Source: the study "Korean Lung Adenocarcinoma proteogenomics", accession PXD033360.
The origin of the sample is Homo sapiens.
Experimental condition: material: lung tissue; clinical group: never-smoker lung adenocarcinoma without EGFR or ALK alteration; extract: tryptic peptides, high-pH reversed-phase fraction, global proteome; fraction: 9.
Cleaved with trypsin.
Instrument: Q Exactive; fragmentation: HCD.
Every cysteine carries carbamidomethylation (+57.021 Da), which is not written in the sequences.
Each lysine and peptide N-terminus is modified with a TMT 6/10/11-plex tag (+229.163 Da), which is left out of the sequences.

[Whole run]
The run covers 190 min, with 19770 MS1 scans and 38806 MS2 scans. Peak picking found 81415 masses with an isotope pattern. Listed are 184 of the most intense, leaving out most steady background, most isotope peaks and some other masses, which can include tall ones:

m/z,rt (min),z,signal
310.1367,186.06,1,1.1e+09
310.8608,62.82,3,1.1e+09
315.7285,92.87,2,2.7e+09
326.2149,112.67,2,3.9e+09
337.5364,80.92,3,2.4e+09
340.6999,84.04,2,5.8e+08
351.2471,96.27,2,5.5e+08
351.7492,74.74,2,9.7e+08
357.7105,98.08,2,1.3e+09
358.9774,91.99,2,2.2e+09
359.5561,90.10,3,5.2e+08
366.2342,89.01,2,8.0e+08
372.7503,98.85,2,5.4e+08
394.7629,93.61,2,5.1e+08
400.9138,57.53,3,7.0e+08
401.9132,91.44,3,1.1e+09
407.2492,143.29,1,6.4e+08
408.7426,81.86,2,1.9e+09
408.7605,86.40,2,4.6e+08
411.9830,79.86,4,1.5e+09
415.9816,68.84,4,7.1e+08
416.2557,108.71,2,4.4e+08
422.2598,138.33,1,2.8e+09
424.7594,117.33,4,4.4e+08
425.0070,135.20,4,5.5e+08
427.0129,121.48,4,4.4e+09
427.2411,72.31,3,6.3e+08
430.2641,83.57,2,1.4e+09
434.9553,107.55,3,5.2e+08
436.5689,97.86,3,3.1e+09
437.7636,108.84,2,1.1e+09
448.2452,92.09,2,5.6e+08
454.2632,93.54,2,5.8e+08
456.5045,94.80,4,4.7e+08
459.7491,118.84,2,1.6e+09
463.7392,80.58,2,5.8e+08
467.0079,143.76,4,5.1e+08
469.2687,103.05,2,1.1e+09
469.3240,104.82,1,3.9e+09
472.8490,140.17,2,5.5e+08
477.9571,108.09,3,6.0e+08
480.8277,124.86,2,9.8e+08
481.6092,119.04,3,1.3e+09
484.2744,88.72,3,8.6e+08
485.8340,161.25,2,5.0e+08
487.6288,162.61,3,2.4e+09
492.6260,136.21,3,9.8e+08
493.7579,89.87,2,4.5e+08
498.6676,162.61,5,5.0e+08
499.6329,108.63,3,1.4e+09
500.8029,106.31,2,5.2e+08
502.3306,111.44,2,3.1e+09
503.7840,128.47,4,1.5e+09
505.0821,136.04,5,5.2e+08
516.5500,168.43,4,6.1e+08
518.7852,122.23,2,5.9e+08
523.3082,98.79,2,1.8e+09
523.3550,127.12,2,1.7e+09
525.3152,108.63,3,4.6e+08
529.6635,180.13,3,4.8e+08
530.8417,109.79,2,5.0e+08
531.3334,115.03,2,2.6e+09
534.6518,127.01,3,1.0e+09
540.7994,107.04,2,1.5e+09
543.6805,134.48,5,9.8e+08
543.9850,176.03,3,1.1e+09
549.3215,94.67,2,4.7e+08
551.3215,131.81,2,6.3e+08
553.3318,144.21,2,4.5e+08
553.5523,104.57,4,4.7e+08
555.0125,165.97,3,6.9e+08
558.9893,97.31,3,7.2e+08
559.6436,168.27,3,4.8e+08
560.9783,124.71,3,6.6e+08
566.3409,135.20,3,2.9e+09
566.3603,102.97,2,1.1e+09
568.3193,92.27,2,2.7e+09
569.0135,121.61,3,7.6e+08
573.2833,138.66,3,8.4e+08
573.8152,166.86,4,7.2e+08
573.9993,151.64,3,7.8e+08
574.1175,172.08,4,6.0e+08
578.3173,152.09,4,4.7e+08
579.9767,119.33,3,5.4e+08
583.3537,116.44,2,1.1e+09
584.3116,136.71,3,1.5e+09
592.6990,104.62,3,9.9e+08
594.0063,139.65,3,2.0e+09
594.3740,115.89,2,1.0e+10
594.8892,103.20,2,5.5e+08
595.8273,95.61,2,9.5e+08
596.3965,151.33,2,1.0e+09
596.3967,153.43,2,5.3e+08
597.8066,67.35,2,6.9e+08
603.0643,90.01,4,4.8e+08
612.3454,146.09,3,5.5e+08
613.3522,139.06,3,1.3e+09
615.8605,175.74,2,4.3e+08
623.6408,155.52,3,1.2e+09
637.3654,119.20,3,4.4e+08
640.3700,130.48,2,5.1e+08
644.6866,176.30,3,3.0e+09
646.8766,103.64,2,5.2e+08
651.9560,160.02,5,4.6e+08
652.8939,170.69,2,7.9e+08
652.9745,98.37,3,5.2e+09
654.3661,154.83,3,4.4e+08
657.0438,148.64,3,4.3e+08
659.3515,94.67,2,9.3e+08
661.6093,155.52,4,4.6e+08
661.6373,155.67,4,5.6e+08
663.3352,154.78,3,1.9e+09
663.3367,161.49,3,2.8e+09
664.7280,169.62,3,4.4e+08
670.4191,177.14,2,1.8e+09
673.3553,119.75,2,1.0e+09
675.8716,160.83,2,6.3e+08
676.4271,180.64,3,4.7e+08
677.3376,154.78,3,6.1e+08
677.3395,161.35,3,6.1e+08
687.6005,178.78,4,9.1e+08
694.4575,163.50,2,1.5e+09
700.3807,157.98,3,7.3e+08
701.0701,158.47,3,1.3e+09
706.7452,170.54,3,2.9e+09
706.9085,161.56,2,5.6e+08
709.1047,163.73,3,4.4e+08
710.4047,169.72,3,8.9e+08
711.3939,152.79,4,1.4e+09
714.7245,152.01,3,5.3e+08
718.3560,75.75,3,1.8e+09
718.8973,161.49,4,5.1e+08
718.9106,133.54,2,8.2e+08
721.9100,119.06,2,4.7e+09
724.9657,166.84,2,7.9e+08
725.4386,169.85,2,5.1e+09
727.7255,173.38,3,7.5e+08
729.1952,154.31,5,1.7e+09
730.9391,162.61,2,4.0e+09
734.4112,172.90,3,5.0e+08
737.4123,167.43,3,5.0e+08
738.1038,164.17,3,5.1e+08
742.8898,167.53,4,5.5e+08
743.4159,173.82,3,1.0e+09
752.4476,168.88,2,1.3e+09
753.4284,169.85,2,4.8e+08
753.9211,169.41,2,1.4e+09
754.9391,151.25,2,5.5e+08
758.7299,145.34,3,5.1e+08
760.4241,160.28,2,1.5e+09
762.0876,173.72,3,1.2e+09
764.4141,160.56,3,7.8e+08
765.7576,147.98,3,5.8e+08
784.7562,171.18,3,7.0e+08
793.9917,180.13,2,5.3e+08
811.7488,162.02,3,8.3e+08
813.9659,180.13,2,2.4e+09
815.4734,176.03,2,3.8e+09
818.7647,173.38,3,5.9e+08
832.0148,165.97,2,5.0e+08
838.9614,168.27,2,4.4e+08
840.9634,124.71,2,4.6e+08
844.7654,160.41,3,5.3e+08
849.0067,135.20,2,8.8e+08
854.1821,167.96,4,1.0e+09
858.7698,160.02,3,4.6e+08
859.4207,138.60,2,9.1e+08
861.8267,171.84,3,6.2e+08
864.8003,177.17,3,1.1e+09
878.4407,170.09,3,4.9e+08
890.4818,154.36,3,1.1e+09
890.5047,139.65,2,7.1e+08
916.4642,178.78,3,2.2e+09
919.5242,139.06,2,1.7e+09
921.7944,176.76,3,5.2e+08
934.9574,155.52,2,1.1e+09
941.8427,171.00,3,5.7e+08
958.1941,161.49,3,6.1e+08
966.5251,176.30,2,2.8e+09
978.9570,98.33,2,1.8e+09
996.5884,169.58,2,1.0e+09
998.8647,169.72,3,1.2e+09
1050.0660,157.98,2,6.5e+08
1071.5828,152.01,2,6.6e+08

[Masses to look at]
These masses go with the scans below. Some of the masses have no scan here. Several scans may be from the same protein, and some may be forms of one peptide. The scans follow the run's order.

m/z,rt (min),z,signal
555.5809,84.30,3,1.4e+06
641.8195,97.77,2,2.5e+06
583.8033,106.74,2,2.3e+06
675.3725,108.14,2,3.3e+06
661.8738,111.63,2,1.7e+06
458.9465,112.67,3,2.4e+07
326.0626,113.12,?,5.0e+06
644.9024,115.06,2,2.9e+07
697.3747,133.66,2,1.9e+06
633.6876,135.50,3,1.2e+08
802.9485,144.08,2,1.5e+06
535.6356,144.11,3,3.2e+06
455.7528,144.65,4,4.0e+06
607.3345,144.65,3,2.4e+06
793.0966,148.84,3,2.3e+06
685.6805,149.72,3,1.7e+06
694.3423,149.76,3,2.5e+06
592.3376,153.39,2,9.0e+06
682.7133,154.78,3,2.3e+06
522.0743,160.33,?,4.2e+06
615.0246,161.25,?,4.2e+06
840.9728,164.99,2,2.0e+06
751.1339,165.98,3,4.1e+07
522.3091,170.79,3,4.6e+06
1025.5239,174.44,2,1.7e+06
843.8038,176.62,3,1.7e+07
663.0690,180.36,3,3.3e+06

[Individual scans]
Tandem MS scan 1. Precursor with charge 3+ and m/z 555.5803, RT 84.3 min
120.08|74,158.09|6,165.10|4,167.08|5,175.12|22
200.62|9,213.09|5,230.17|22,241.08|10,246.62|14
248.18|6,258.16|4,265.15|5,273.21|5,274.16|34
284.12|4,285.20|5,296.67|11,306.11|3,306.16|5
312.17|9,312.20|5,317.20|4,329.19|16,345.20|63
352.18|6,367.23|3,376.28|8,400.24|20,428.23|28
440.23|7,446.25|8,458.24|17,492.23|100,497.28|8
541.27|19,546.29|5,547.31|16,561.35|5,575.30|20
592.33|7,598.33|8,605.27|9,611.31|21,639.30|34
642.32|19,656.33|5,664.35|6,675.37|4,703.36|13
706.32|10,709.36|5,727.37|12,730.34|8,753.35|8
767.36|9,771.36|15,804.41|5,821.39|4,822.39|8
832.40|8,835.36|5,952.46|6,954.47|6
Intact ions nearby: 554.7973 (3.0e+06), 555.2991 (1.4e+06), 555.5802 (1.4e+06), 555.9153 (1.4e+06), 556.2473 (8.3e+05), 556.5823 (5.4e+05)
Proposed sequence: no reliable match

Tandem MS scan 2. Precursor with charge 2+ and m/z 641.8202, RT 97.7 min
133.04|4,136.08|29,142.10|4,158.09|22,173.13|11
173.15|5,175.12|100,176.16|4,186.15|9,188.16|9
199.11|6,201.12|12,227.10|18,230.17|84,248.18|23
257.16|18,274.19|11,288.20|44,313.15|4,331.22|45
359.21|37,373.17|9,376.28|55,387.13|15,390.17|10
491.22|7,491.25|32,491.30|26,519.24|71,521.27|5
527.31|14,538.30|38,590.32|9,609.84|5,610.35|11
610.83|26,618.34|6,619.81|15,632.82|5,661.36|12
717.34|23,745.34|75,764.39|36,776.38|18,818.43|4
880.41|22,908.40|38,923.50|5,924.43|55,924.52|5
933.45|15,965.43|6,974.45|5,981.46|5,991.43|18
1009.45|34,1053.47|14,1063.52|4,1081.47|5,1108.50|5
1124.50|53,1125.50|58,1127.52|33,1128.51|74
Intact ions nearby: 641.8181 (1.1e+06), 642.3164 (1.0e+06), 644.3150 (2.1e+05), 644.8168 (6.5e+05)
Proposed sequence: ECPEYTVR
How sure: 0.99
Marked peaks:
mz,ion
133.04,immonium C(cam)
136.08,immonium Y
158.09,y1-17
173.13,int. TV-28
175.12,y1
199.11,int. PE-28
201.12,int. TV
227.10,int. PE
230.17,tag ion
257.16,y2-17
274.19,y2
331.22,a1
359.21,b1
387.13,int. CPE
390.17,int. PEY
491.22,int. PEYT
491.25,a2
519.24,b2
521.27,y4-17
538.30,y4
632.82,p-18^2
717.34,a4
745.34,b4
764.39,y6
880.41,a5
908.40,b5
924.43,y7
981.46,a6
991.43,b6-18
1009.45,b6

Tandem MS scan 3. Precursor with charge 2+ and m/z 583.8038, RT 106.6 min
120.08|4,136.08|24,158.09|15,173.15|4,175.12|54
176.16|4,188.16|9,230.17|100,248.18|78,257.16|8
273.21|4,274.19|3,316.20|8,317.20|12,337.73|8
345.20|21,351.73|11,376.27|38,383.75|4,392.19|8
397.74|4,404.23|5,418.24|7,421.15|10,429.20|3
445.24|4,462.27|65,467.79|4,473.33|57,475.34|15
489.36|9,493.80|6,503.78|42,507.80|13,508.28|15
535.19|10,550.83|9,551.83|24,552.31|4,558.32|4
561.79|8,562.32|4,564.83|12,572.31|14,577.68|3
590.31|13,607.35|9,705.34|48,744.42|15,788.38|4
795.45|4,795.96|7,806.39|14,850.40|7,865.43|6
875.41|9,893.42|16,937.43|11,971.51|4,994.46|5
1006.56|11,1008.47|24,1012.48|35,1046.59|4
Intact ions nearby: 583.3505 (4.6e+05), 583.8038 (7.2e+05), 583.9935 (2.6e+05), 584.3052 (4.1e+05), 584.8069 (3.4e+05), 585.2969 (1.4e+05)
Proposed sequence: SSWDTSVR
How sure: 0.99
Marked peaks:
mz,ion
158.09,y1-17
175.12,y1
230.17,tag ion
257.16,y2-17
274.19,y2
317.20,b1
404.23,b2
445.24,y4-17
462.27,y4
562.32,a3
590.31,b3
705.34,b4
788.38,b5-18
806.39,b5
850.40,y7
865.43,a6
875.41,b6-18
893.42,b6

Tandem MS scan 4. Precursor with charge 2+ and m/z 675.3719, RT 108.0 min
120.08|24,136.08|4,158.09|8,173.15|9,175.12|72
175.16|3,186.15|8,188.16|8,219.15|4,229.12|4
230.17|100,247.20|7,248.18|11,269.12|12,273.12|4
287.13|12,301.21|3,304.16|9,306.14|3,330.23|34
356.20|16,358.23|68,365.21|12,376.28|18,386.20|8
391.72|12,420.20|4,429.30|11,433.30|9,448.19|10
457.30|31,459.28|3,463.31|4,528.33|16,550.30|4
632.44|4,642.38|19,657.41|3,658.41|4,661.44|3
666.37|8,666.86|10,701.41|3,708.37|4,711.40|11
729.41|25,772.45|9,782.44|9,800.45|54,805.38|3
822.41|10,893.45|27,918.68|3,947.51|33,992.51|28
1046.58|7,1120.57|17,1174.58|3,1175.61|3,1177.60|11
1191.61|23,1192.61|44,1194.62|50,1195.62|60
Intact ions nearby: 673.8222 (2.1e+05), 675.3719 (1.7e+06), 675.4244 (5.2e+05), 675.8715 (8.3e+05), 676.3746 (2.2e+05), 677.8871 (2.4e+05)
Proposed sequence: QVANSAFVER
How sure: 0.99
Marked peaks:
mz,ion
120.08,immonium F
158.09,y1-17
175.12,y1
229.12,int. VE
230.17,tag ion
273.12,int. ANS
287.13,y2-17
304.16,y2
306.14,int. SAF
330.23,a1
358.23,b1
386.20,y3-17
429.30,a2
457.30,b2
528.33,b3
550.30,y4
642.38,b4
666.37,p-18^2
666.86,p-17^2
701.41,a5
708.37,y6
711.40,b5-18
729.41,b5
772.45,a6
782.44,b6-18
800.45,b6
805.38,y7-17
822.41,y7
893.45,y8
947.51,b7
992.51,y9
1046.58,b8

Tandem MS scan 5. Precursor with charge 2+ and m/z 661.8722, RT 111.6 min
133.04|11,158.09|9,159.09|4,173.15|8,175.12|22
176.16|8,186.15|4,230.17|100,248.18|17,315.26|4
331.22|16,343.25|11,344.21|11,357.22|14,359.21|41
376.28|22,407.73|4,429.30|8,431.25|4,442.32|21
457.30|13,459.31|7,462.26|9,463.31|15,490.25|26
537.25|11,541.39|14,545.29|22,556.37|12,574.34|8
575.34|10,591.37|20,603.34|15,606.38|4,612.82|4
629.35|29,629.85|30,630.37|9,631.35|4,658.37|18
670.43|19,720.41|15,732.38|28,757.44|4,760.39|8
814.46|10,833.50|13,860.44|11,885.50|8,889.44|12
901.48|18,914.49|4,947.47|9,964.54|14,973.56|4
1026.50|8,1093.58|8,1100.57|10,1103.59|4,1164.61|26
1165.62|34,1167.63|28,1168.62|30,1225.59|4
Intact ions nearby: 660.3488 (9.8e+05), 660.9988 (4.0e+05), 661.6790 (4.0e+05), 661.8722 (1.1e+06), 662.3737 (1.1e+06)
Proposed sequence: EMLQ[Deamidated]QSK
How sure: 0.99
Marked peaks:
mz,ion
230.17,tag ion
331.22,a1
359.21,b1
376.28,y1
462.26,a2
463.31,y2
490.25,b2
574.34,y3-17
575.34,a3
591.37,y3
603.34,b3
720.41,y4
732.38,b4
833.50,y5
860.44,b5
947.47,b6
964.54,y6

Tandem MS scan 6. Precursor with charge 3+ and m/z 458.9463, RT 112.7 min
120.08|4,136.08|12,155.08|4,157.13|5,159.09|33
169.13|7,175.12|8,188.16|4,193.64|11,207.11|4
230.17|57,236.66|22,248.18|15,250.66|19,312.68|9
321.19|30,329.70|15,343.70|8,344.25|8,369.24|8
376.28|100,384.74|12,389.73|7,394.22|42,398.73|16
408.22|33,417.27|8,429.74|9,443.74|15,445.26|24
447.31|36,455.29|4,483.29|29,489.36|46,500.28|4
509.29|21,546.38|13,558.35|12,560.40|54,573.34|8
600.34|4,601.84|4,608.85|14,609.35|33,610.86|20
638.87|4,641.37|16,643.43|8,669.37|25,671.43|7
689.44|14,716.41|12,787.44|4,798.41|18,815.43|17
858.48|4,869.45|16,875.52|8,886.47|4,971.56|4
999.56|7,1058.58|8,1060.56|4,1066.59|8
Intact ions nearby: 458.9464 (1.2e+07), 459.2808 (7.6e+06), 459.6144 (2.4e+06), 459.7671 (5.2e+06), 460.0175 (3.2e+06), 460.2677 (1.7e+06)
Proposed sequence: RNWEALK
How sure: 0.99
Marked peaks:
mz,ion
159.09,immonium W
193.64,b1^2
230.17,tag ion
250.66,b2^2
343.70,b3^2
376.28,y1
408.22,b4^2
443.74,b5^2
483.29,b2-17
489.36,y2
500.28,b6^2
560.40,y3
669.37,b3-17
671.43,y4-18
689.44,y4
787.44,a4
798.41,b4-17
815.43,b4
858.48,a5
869.45,b5-17
875.52,y5
886.47,b5
971.56,y6-18
999.56,b6

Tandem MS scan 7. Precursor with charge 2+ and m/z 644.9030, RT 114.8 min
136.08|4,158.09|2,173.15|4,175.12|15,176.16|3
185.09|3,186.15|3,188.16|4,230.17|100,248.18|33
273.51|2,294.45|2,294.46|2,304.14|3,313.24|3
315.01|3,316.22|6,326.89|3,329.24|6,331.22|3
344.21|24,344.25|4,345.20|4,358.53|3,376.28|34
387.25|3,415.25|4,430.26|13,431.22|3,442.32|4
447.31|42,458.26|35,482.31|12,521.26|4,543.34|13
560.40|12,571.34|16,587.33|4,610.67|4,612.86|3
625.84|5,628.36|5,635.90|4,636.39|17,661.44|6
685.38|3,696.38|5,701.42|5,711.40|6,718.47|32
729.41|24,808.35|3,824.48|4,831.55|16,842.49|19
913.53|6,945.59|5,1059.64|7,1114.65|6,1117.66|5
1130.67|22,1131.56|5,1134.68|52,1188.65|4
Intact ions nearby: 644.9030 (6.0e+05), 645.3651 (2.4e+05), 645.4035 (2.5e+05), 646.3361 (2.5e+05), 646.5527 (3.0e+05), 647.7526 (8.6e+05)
Proposed sequence: NNLGTIAK
How sure: 0.99
Marked peaks:
mz,ion
230.17,tag ion
316.22,a1
344.21,b1
376.28,y1
430.26,a2
447.31,y2
458.26,b2
543.34,a3
560.40,y3
571.34,b3
628.36,b4
635.90,p-18^2
636.39,p-17^2
661.44,y4
701.42,a5
711.40,b5-18
718.47,y5
729.41,b5
824.48,b6-18
831.55,y6
842.49,b6
913.53,b7
945.59,y7

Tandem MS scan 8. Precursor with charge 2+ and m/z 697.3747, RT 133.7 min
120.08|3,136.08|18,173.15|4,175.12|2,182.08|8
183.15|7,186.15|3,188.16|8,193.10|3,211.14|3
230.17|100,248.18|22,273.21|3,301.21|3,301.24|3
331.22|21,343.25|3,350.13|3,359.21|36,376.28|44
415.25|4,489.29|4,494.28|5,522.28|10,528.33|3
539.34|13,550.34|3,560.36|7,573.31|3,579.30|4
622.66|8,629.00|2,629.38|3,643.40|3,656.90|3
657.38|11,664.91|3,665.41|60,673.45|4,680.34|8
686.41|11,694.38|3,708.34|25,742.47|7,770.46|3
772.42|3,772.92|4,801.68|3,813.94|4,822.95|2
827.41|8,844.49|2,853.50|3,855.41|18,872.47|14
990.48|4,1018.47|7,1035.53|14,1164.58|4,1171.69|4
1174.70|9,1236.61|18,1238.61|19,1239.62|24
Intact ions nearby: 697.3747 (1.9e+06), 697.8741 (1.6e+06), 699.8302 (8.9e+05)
Proposed sequence: EYGEFYK
How sure: 0.99
Marked peaks:
mz,ion
120.08,immonium F
136.08,immonium Y
230.17,tag ion
331.22,a1
350.13,int. YGE
359.21,b1
376.28,y1
494.28,a2
522.28,b2
539.34,y2
579.30,b3
680.34,a4
686.41,y3
708.34,b4
827.41,a5
855.41,b5
872.47,y5
990.48,a6
1018.47,b6
1035.53,y6

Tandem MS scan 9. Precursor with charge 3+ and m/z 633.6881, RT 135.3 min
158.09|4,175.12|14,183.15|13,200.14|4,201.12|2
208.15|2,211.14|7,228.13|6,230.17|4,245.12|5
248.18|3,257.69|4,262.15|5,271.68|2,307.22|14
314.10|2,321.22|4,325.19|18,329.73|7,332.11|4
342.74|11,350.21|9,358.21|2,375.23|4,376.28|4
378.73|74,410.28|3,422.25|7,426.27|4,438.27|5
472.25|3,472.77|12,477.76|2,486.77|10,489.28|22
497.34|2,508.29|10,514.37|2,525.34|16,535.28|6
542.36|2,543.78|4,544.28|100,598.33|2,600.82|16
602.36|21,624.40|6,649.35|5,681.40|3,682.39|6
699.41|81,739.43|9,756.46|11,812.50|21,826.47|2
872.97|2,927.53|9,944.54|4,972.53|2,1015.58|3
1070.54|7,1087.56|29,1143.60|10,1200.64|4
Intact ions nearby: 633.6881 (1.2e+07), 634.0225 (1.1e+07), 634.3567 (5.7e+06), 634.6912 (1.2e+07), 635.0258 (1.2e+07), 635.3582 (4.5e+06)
Proposed sequence: RGVVDSEDLPLNISR
How sure: 0.80
Next best: RGVVDSEDIPLNLSR (confidence 0.20)
Marked peaks (best match):
mz,ion
158.09,y1-17
175.12,y1
183.15,int. LP-28
200.14,int. LN-28
201.12,int. IS
211.14,int. LP
228.13,int. LN
230.17,tag ion
245.12,y2-17
262.15,y2
271.68,b3^2
314.10,int. DSE-18
321.22,b4^2
325.19,int. PLN
332.11,int. DSE
350.21,y6^2
358.21,y3-17
375.23,y3
378.73,b5^2
422.25,b6^2
426.27,b2-17
438.27,int. LPLN
472.25,y4-17
477.76,b7-18^2
486.77,b7^2
489.28,y4
514.37,a3
525.34,b3-17
535.28,b8-18^2
542.36,b3
544.28,b8^2
600.82,b9^2
602.36,y5
624.40,b4-17
649.35,b10^2
681.40,y6-18
682.39,y6-17
699.41,y6
739.43,b5-17
756.46,b5
812.50,y7
826.47,b6-17
927.53,y8
944.54,a7
972.53,b7
1070.54,b8-17
1087.56,b8
1143.60,y10
1200.64,b9

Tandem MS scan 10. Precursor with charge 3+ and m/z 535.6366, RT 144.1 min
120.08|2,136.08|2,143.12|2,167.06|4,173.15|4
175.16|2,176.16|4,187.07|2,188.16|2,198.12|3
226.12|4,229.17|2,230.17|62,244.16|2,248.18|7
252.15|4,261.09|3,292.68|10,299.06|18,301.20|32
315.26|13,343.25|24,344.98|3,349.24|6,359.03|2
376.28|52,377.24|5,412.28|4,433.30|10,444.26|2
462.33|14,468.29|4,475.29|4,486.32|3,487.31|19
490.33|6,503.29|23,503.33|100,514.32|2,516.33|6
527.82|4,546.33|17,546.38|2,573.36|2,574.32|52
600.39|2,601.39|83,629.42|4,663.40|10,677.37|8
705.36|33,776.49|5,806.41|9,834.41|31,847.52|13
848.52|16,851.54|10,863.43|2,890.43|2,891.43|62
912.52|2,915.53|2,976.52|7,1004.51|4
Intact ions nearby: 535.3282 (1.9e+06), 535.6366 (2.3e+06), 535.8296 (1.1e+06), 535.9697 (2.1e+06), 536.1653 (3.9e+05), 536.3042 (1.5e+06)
Proposed sequence: ICAMEGLPQK
How sure: 0.99
Marked peaks:
mz,ion
187.07,int. EG
198.12,int. PQ-28
226.12,int. PQ
230.17,tag ion
244.16,y2-17^2
261.09,int. ME
292.68,y3-17^2
301.20,y3^2
315.26,a1
343.25,b1
376.28,y1
475.29,a2
486.32,y2-18
487.31,y2-17
503.29,b2
546.33,a3
574.32,b3
601.39,y3
677.37,a4
705.36,b4
806.41,a5
834.41,b5
863.43,a6
891.43,b6
976.52,a7
1004.51,b7

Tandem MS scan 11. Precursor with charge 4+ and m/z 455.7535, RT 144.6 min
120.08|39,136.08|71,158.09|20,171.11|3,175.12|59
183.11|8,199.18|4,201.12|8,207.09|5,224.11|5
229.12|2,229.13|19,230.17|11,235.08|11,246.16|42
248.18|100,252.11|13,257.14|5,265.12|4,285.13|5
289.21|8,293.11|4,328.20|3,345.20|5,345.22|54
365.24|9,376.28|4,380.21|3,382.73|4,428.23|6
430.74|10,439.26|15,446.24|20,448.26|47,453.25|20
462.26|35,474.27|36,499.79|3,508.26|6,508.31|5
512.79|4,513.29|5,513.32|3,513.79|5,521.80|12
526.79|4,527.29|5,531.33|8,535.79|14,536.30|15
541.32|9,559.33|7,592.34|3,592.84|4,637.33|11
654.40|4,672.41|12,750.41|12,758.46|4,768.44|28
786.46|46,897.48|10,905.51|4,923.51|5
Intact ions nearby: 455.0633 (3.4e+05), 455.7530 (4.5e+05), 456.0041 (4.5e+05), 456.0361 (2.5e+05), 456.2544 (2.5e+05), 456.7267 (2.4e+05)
Proposed sequence: ESLLNHFLYEVAR
How sure: 0.99
Marked peaks:
mz,ion
120.08,immonium F
136.08,immonium Y
158.09,y1-17
171.11,int. VA
175.12,y1
183.11,int. SL-18
201.12,int. SL
224.11,int. NH-28
229.12,int. EV
229.13,y2-17
230.17,tag ion
246.16,y2
252.11,int. NH
257.14,int. HF-28
265.12,int. YE-28
285.13,int. HF
293.11,int. YE
328.20,y3-17
345.22,y3
428.23,b2-18
446.24,b2
453.25,b6-18^2
462.26,b6^2
474.27,y4
526.79,b7-18^2
527.29,b7-17^2
531.33,a3
535.79,b7^2
536.30,b7^2 13C
541.32,b3-18
559.33,b3
592.34,b8^2
592.84,b8^2 13C
637.33,y5
654.40,b4-18
672.41,b4
750.41,y6
758.46,a5
768.44,b5-18
786.46,b5
897.48,y7
905.51,b6-18
923.51,b6

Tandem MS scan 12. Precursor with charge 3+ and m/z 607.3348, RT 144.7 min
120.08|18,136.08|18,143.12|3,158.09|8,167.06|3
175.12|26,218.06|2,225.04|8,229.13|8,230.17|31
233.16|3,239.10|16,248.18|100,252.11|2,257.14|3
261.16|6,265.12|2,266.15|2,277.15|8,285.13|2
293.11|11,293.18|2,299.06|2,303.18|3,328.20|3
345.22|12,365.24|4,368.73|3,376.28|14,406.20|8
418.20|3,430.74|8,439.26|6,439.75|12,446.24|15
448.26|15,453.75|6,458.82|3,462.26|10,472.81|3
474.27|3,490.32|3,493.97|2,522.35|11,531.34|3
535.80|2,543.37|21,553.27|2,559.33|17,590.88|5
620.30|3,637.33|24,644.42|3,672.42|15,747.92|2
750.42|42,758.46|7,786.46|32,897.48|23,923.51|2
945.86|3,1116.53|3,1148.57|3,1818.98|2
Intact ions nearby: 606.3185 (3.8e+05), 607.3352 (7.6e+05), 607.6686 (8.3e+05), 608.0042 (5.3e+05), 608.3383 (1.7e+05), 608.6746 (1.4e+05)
The same neutral mass as scan 11, at another charge and at about the same time. Recurring here: scan 11's b6^2, b7^2, y1, y3, y4, y5, y6 and y7.
Proposed sequence: ESLLNHFLYEVAR
How sure: 0.99
Marked peaks:
mz,ion
120.08,immonium F
136.08,immonium Y
158.09,y1-17
175.12,y1
229.13,y2-17
230.17,tag ion
233.16,int. FL-28
252.11,int. NH
257.14,int. HF-28
261.16,int. FL
265.12,int. YE-28
277.15,int. LY
285.13,int. HF
293.11,int. YE
328.20,y3-17
345.22,y3
406.20,int. LYE
446.24,b2
453.75,b6-17^2
462.26,b6^2
474.27,y4
531.34,a3
535.80,b7^2
553.27,int. FLYE
559.33,b3
620.30,y5-17
637.33,y5
644.42,a4
672.42,b4
750.42,y6
758.46,a5
786.46,b5
897.48,y7
923.51,b6

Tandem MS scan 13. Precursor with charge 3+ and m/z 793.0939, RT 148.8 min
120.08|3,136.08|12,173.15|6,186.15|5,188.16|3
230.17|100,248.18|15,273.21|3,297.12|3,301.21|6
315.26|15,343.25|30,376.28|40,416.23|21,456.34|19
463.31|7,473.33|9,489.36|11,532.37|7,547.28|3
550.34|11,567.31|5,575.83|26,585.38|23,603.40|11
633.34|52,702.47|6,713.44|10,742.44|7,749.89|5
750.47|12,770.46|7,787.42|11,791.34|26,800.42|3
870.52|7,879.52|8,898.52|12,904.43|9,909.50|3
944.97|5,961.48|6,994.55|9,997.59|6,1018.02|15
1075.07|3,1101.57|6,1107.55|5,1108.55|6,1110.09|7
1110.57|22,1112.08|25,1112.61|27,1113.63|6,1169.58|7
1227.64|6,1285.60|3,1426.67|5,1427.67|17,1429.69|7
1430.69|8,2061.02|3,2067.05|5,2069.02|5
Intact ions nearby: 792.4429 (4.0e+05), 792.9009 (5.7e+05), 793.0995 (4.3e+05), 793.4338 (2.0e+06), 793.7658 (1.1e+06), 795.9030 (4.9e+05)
Proposed sequence: LLEQGQVDDRDEFNLK
How sure: 0.99
Marked peaks:
mz,ion
120.08,immonium F
230.17,tag ion
315.26,a1
343.25,b1
376.28,y1
456.34,b2
489.36,y2
567.31,y7-17^2
575.83,y7^2
585.38,b3
603.40,y3
633.34,y8^2
713.44,b4
749.89,b11^2
750.47,y4
770.46,b5
787.42,p-17^3
870.52,a6
879.52,y5
898.52,b6
944.97,b14^2
961.48,y14^2
994.55,y6
997.59,b7
1018.02,y15^2
1112.61,b8
1227.64,b9

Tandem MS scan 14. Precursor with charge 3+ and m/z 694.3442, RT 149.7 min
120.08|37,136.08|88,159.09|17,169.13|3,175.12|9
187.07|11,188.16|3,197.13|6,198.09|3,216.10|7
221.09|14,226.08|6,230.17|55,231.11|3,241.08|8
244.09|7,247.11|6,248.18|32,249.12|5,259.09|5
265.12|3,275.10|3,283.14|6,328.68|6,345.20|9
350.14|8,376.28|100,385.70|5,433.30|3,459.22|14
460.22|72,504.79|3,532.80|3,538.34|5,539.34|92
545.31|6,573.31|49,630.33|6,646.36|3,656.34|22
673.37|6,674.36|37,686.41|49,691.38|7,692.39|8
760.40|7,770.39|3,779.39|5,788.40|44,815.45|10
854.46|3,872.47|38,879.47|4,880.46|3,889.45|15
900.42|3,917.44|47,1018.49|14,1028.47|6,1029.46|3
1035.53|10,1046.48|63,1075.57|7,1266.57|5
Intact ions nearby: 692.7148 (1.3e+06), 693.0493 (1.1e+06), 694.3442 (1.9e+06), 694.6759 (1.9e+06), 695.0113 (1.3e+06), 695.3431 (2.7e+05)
Relative to scan 8, this peptide measures about 687.28 Da heavier. The peaks in common include scan 8's y1, y2, y3, y5 and y6. Shifted by that mass: that scan's b1 to 1046.48 (b7 here), b3 to 1266.57 (b9 here).
Proposed sequence: DDITNEEYGEFYK
How sure: 0.99
Marked peaks:
mz,ion
120.08,immonium F
136.08,immonium Y
187.07,int. GE
198.09,int. TN-18
216.10,int. TN
221.09,int. YG
226.08,int. NE-18
230.17,tag ion
241.08,int. EE-18
244.09,int. NE
259.09,int. EE
345.20,b1
350.14,int. EYG
376.28,y1
460.22,b2
539.34,y2
545.31,a3
573.31,b3
646.36,a4
656.34,b4-18
674.36,b4
686.41,y3
760.40,a5
770.39,b5-18
788.40,b5
815.45,y4
854.46,y5-18
872.47,y5
889.45,a6
900.42,b6-17
917.44,b6
1018.49,a7
1028.47,b7-18
1029.46,b7-17
1035.53,y6
1046.48,b7
1266.57,b9

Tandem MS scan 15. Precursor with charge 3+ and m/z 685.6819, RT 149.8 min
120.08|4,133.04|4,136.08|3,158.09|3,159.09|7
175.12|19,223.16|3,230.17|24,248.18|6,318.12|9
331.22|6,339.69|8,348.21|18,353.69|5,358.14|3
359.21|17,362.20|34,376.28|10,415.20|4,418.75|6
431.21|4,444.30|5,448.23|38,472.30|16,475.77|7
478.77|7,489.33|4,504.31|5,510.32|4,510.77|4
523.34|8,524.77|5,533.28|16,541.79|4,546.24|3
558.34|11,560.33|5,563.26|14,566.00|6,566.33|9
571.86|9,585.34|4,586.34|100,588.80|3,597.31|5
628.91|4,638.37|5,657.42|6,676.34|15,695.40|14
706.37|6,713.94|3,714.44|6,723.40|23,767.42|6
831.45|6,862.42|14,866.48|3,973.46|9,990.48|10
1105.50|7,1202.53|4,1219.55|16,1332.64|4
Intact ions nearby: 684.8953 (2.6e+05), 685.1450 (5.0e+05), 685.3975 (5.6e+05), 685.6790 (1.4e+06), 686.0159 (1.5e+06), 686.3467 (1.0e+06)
Proposed sequence: EINHLNDQWLDLCR
How sure: 0.99
Marked peaks:
mz,ion
133.04,immonium C(cam)
158.09,y1-17
159.09,immonium W
175.12,y1
230.17,tag ion
318.12,y2-17
331.22,a1
353.69,b4-17^2
358.14,int. NDQ
359.21,b1
362.20,b4^2
415.20,int. WLD
418.75,b5^2
431.21,y3-17
444.30,a2
448.23,y3
472.30,b2
475.77,b6^2
524.77,b7-17^2
533.28,b7^2
546.24,y4-17
558.34,a3
563.26,y4
586.34,b3
588.80,b8-17^2
597.31,b8^2
676.34,y5
695.40,a4
706.37,b4-17
723.40,b4
862.42,y6
973.46,y7-17
990.48,y7
1105.50,y8
1202.53,y9-17
1219.55,y9
1332.64,y10

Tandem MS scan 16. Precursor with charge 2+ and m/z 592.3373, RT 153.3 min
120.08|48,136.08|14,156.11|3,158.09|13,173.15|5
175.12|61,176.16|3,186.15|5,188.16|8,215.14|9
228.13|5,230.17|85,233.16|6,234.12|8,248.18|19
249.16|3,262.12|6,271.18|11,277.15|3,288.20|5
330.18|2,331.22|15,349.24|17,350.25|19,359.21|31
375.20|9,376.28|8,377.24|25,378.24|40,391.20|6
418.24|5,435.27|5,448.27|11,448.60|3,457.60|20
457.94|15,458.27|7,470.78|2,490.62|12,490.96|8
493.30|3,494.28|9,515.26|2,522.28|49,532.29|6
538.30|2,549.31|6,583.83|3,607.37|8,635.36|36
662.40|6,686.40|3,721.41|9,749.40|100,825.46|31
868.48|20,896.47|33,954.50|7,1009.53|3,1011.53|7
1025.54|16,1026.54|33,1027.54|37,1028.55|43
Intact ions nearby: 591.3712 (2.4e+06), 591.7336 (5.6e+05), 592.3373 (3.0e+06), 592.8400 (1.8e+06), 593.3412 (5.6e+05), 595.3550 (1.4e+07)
Proposed sequence: EYLNFIR
How sure: 0.99
Marked peaks:
mz,ion
120.08,immonium F
136.08,immonium Y
158.09,y1-17
175.12,y1
228.13,int. LN
230.17,tag ion
234.12,int. NF-28
249.16,int. YL-28
262.12,int. NF
271.18,y2-17
277.15,int. YL
288.20,y2
331.22,a1
359.21,b1
375.20,int. LNF
391.20,int. YLN
418.24,y3-17
435.27,y3
494.28,a2
522.28,b2
532.29,y4-17
549.31,y4
583.83,p-17^2
607.37,a3
635.36,b3
662.40,y5
721.41,a4
749.40,b4
825.46,y6
868.48,a5
896.47,b5

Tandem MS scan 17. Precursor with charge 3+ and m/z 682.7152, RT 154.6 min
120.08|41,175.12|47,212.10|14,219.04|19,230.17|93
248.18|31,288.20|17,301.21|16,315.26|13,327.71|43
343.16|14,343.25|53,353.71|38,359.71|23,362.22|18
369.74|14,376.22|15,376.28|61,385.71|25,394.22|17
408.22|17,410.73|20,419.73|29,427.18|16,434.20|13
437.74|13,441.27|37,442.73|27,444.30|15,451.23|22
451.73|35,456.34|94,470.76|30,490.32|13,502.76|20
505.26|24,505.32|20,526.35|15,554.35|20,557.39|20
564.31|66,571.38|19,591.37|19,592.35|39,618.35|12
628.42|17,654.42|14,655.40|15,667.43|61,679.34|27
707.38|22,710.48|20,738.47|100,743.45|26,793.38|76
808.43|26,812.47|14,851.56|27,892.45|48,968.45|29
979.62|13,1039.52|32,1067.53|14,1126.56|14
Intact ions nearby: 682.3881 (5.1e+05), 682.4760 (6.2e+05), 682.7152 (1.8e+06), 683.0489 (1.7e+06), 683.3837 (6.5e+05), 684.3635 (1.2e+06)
Proposed sequence: LIPNAIQVCTDSEK
How sure: 0.99
Marked peaks:
mz,ion
230.17,tag ion
315.26,a1
343.25,b1
376.28,y1
456.34,b2
505.32,y2
592.35,y3
667.43,b4
707.38,y4
710.48,a5
738.47,b5
808.43,y5
851.56,b6
968.45,y6
979.62,b7
1067.53,y7

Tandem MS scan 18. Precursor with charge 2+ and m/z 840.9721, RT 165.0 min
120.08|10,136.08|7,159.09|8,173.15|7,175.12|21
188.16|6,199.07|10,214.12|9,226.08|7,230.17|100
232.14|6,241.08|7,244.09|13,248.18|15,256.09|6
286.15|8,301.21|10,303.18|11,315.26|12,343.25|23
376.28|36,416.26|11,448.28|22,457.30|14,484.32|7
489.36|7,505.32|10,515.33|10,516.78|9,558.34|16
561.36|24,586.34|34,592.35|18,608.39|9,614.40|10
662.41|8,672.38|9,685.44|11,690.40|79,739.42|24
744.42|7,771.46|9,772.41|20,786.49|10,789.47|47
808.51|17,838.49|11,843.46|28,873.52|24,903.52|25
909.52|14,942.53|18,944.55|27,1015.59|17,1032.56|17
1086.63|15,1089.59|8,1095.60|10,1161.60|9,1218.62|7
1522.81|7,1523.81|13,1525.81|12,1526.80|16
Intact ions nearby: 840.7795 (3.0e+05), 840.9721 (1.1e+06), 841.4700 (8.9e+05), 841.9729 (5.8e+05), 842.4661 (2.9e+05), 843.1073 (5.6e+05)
Proposed sequence: LNEWAVFSEK
How sure: 0.99
Marked peaks:
mz,ion
120.08,immonium F
159.09,immonium W
230.17,tag ion
315.26,a1
343.25,b1
376.28,y1
457.30,b2
505.32,y2
558.34,a3
586.34,b3
592.35,y3
739.42,y4
744.42,a4
772.41,b4
838.49,y5
843.46,b5
909.52,y6
942.53,b6
1089.59,b7
1095.60,y7

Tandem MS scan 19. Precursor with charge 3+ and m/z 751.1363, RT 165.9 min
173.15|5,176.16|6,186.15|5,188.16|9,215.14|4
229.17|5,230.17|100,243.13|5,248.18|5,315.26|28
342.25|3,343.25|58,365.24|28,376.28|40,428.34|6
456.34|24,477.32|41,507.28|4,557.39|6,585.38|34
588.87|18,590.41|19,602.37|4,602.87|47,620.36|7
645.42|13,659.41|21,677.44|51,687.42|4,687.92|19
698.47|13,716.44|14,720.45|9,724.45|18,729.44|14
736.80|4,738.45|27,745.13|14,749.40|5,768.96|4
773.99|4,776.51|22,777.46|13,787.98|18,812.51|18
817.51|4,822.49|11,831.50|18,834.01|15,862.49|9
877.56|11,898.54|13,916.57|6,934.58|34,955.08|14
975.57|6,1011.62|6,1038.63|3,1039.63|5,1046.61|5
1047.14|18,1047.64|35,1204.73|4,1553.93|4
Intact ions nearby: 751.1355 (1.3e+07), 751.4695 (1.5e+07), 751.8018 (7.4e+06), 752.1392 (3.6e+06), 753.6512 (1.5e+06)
Proposed sequence: LLQ[Deamidated]LKESLFSVASK
How sure: 0.50
Marked peaks:
mz,ion
230.17,tag ion
315.26,a1
343.25,b1
376.28,y1
428.34,a2
456.34,b2
557.39,a3
585.38,b3
687.42,int. LKES
698.47,b4
720.45,y5
745.13,p-18^3
768.96,y10-17^2
834.01,y11^2
898.54,y12^2
955.08,y13^2
1553.93,y10

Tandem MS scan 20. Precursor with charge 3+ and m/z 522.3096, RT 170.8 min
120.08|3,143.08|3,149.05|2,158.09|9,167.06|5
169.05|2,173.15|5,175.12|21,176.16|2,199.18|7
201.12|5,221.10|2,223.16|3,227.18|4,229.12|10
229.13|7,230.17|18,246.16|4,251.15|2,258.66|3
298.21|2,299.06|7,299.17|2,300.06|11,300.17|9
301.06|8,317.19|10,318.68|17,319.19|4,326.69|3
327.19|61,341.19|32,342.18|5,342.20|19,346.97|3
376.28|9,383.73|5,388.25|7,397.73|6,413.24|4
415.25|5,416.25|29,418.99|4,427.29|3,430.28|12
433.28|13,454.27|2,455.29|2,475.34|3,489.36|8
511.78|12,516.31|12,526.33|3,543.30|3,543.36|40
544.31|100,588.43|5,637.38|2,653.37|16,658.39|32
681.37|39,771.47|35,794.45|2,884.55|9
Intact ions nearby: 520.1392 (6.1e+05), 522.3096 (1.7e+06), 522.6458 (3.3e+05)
Proposed sequence: WQHLLDLIAAR
How sure: 0.99
Marked peaks:
mz,ion
143.08,int. AA
158.09,y1-17
175.12,y1
199.18,int. LL-28
201.12,int. LD-28
223.16,int. HL-28
227.18,int. LL
229.12,int. LD
229.13,y2-17
230.17,tag ion
246.16,y2
251.15,int. HL
298.21,int. LIA
300.17,y3-17
317.19,y3
341.19,b3^2
342.20,int. LLD
388.25,a1
397.73,b4^2
413.24,int. DLIA
416.25,b1
430.28,y4
454.27,b5^2
455.29,int. LLDL
511.78,b6^2
526.33,y5-17
543.36,y5
544.31,b2
653.37,a3
658.39,y6
681.37,b3
771.47,y7
794.45,b4
884.55,y8

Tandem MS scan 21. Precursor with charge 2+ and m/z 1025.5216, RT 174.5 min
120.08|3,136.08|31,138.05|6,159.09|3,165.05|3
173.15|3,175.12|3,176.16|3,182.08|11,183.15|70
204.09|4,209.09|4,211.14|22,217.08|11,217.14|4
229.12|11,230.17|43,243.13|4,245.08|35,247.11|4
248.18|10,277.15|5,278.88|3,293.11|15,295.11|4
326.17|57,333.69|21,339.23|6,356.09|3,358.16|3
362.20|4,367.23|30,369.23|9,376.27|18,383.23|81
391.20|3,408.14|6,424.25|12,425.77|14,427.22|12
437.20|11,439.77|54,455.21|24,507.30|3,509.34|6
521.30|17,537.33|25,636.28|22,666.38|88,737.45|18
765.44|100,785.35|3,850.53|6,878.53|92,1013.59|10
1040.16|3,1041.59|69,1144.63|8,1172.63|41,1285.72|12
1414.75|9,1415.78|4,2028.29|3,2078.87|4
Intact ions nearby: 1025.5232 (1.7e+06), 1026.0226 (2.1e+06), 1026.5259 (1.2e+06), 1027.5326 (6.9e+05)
Proposed sequence: HGLEVIYMIEPIDEY
How sure: 0.99
Marked peaks:
mz,ion
136.08,immonium Y
182.08,y1
183.15,int. PI-28
211.14,int. PI
217.08,int. DE-28
229.12,int. EV
230.17,tag ion
243.13,int. LE
245.08,int. DE
277.15,int. IY
293.11,y2-18
295.11,int. YM
326.17,int. PID
339.23,a1
358.16,int. IDE
367.23,b1
408.14,y3-18
424.25,b2
455.21,int. EPID
509.34,a3
521.30,b7^2
537.33,b3
636.28,y5
666.38,b4
737.45,a5
765.44,b5
850.53,a6
878.53,b6
1013.59,a7
1041.59,b7
1144.63,a8
1172.63,b8
1285.72,b9
1414.75,b10

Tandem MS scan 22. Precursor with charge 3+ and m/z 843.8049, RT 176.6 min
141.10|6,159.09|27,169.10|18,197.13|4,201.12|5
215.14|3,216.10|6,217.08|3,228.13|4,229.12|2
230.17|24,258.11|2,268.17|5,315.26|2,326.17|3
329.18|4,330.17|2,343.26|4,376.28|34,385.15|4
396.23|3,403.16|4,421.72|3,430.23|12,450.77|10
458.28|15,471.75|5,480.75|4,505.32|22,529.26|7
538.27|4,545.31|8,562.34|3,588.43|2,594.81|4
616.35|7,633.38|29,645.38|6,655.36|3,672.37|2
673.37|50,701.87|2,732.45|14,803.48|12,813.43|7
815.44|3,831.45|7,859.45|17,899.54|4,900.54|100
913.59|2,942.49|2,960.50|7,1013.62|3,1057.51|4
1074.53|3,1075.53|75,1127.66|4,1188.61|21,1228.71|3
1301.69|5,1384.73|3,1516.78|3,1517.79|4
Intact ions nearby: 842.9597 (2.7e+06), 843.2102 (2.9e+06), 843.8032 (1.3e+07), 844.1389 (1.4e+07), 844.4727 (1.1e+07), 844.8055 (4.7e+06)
Proposed sequence: IDSQWTDLLTNIPAVQEK
How sure: 0.99
Marked peaks:
mz,ion
141.10,int. PA-28
159.09,immonium W
169.10,int. PA
197.13,int. LT-18
201.12,int. DL-28
215.14,int. LT
216.10,int. SQ
217.08,int. TD
228.13,int. NI
229.12,int. DL
230.17,tag ion
258.11,int. QE
268.17,int. PAV
315.26,a1
329.18,int. LTN
330.17,int. TDL
343.26,b1
376.28,y1
385.15,int. WTD-18
396.23,int. NIPA
403.16,int. WTD
450.77,y6^2
458.28,b2
505.32,y2
545.31,b3
616.35,y3-17
633.38,y3
645.38,a4
655.36,b4-18
673.37,b4
732.45,y4
803.48,y5
859.45,b5
900.54,y6
942.49,b6-18
960.50,b6
1013.62,y7
1057.51,b7-18
1075.53,b7
1127.66,y8
1188.61,b8
1228.71,y9
1301.69,b9
1384.73,b10-18
1516.78,b11
1517.79,b11 13C

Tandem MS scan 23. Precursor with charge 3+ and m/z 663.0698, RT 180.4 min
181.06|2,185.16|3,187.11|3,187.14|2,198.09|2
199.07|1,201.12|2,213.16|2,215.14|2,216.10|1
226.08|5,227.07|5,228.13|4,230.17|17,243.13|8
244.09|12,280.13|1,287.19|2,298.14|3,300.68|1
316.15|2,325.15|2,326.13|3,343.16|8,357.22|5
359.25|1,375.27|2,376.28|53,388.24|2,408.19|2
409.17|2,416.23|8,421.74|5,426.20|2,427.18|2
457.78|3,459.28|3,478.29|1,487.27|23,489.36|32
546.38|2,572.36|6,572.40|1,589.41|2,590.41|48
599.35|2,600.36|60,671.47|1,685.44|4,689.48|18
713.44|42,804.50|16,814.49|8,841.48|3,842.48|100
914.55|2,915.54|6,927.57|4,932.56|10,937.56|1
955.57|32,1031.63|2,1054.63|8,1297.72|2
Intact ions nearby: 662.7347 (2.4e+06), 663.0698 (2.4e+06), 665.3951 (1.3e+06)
Proposed sequence: GEALLELVQDVTLK via the M+1 peak
How sure: 0.99
Marked peaks:
mz,ion
185.16,int. LV-28
187.14,int. TL-28
201.12,int. VT
213.16,int. LV
215.14,int. TL
216.10,int. QD-28
228.13,int. VQ
230.17,tag ion
243.13,int. LE
244.09,int. QD
287.19,b1
298.14,int. DVT-18
316.15,int. DVT
343.16,int. VQD
359.25,y1-17
376.28,y1
388.24,a2
416.23,b2
457.78,y6-18^2
459.28,a3
487.27,b3
489.36,y2
572.36,a4
572.40,y3-18
590.41,y3
600.36,b4
671.47,y4-18
685.44,a5
689.48,y4
713.44,b5
804.50,y5
814.49,a6
842.48,b6
914.55,y6-18
915.54,y6-17
927.57,a7
932.56,y6
937.56,b7-18
955.57,b7
1031.63,y7
1054.63,b8
1297.72,b10

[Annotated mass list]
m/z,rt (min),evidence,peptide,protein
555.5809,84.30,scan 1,unknown,-
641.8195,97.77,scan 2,ECPEYTVR,PTPN7
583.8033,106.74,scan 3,SSWDTSVR,BUB3
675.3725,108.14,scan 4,QVANSAFVER,HSP90AA1 (or a close relative)
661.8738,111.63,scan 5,EMLQ[Deamidated]QSK,HSP90AA1 (or a close relative)
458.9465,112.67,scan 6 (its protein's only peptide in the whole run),RNWEALK,PRPF40A (rests on one peptide)
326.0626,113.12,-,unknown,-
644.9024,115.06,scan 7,NNLGTIAK,HSP90AA1 (or a close relative)
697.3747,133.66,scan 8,EYGEFYK,HSP90AA1 (or a close relative)
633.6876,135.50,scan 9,RGVVDSEDLPLNISR (I or L uncertain),HSP90AA1 (or a close relative)
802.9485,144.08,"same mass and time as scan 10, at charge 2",ICAMEGLPQK,AFM
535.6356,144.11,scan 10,ICAMEGLPQK,AFM
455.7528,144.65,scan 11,ESLLNHFLYEVAR,AFM
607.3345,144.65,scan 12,ESLLNHFLYEVAR,AFM
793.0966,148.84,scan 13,LLEQGQVDDRDEFNLK,SYNE1
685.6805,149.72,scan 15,EINHLNDQWLDLCR,SYNE1
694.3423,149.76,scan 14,DDITNEEYGEFYK,HSP90AA1
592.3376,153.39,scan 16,EYLNFIR,HSP90AA1 (or a close relative)
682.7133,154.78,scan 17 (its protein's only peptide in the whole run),LIPNAIQVCTDSEK,GRAMD1B (rests on one peptide)
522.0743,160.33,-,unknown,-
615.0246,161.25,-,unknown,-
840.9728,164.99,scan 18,LNEWAVFSEK,SYNE1
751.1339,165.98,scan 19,LLQ[Deamidated]LKESLFSVASK (only a guess),"SYNE1, if the peptide is right"
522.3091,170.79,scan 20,WQHLLDLIAAR,SYNE1
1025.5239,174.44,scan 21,HGLEVIYMIEPIDEY,HSP90AA1
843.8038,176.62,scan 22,IDSQWTDLLTNIPAVQEK,SYNE1
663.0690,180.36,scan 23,GEALLELVQDVTLK via the M+1 peak,SYNE1

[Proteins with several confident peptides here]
- Scans 4, 5, 7, 8, 9, 14, 16 and 21: 8 peptides of Heat shock protein HSP 90-alpha (HSP90AA1, P07900). These scans cover residues 105-112, 302-314, 380-407, 501-510 and 514-528 of its 732 residues. 6 of the peptides could also come from a close relative.
- Scans 10, 11 and 12: 2 peptides of Afamin (AFM, P43652). These scans cover residues 98-107 and 156-168 of its 599 residues.
- Scans 13, 15, 18, 20, 22 and 23: 6 peptides of Nesprin-1 (SYNE1, Q8NF91). These scans cover residues 3880-3893, 4210-4223, 6884-6901, 7521-7536, 7779-7788 and 7866-7876 of its 8797 residues. Scan 19 may belong here too.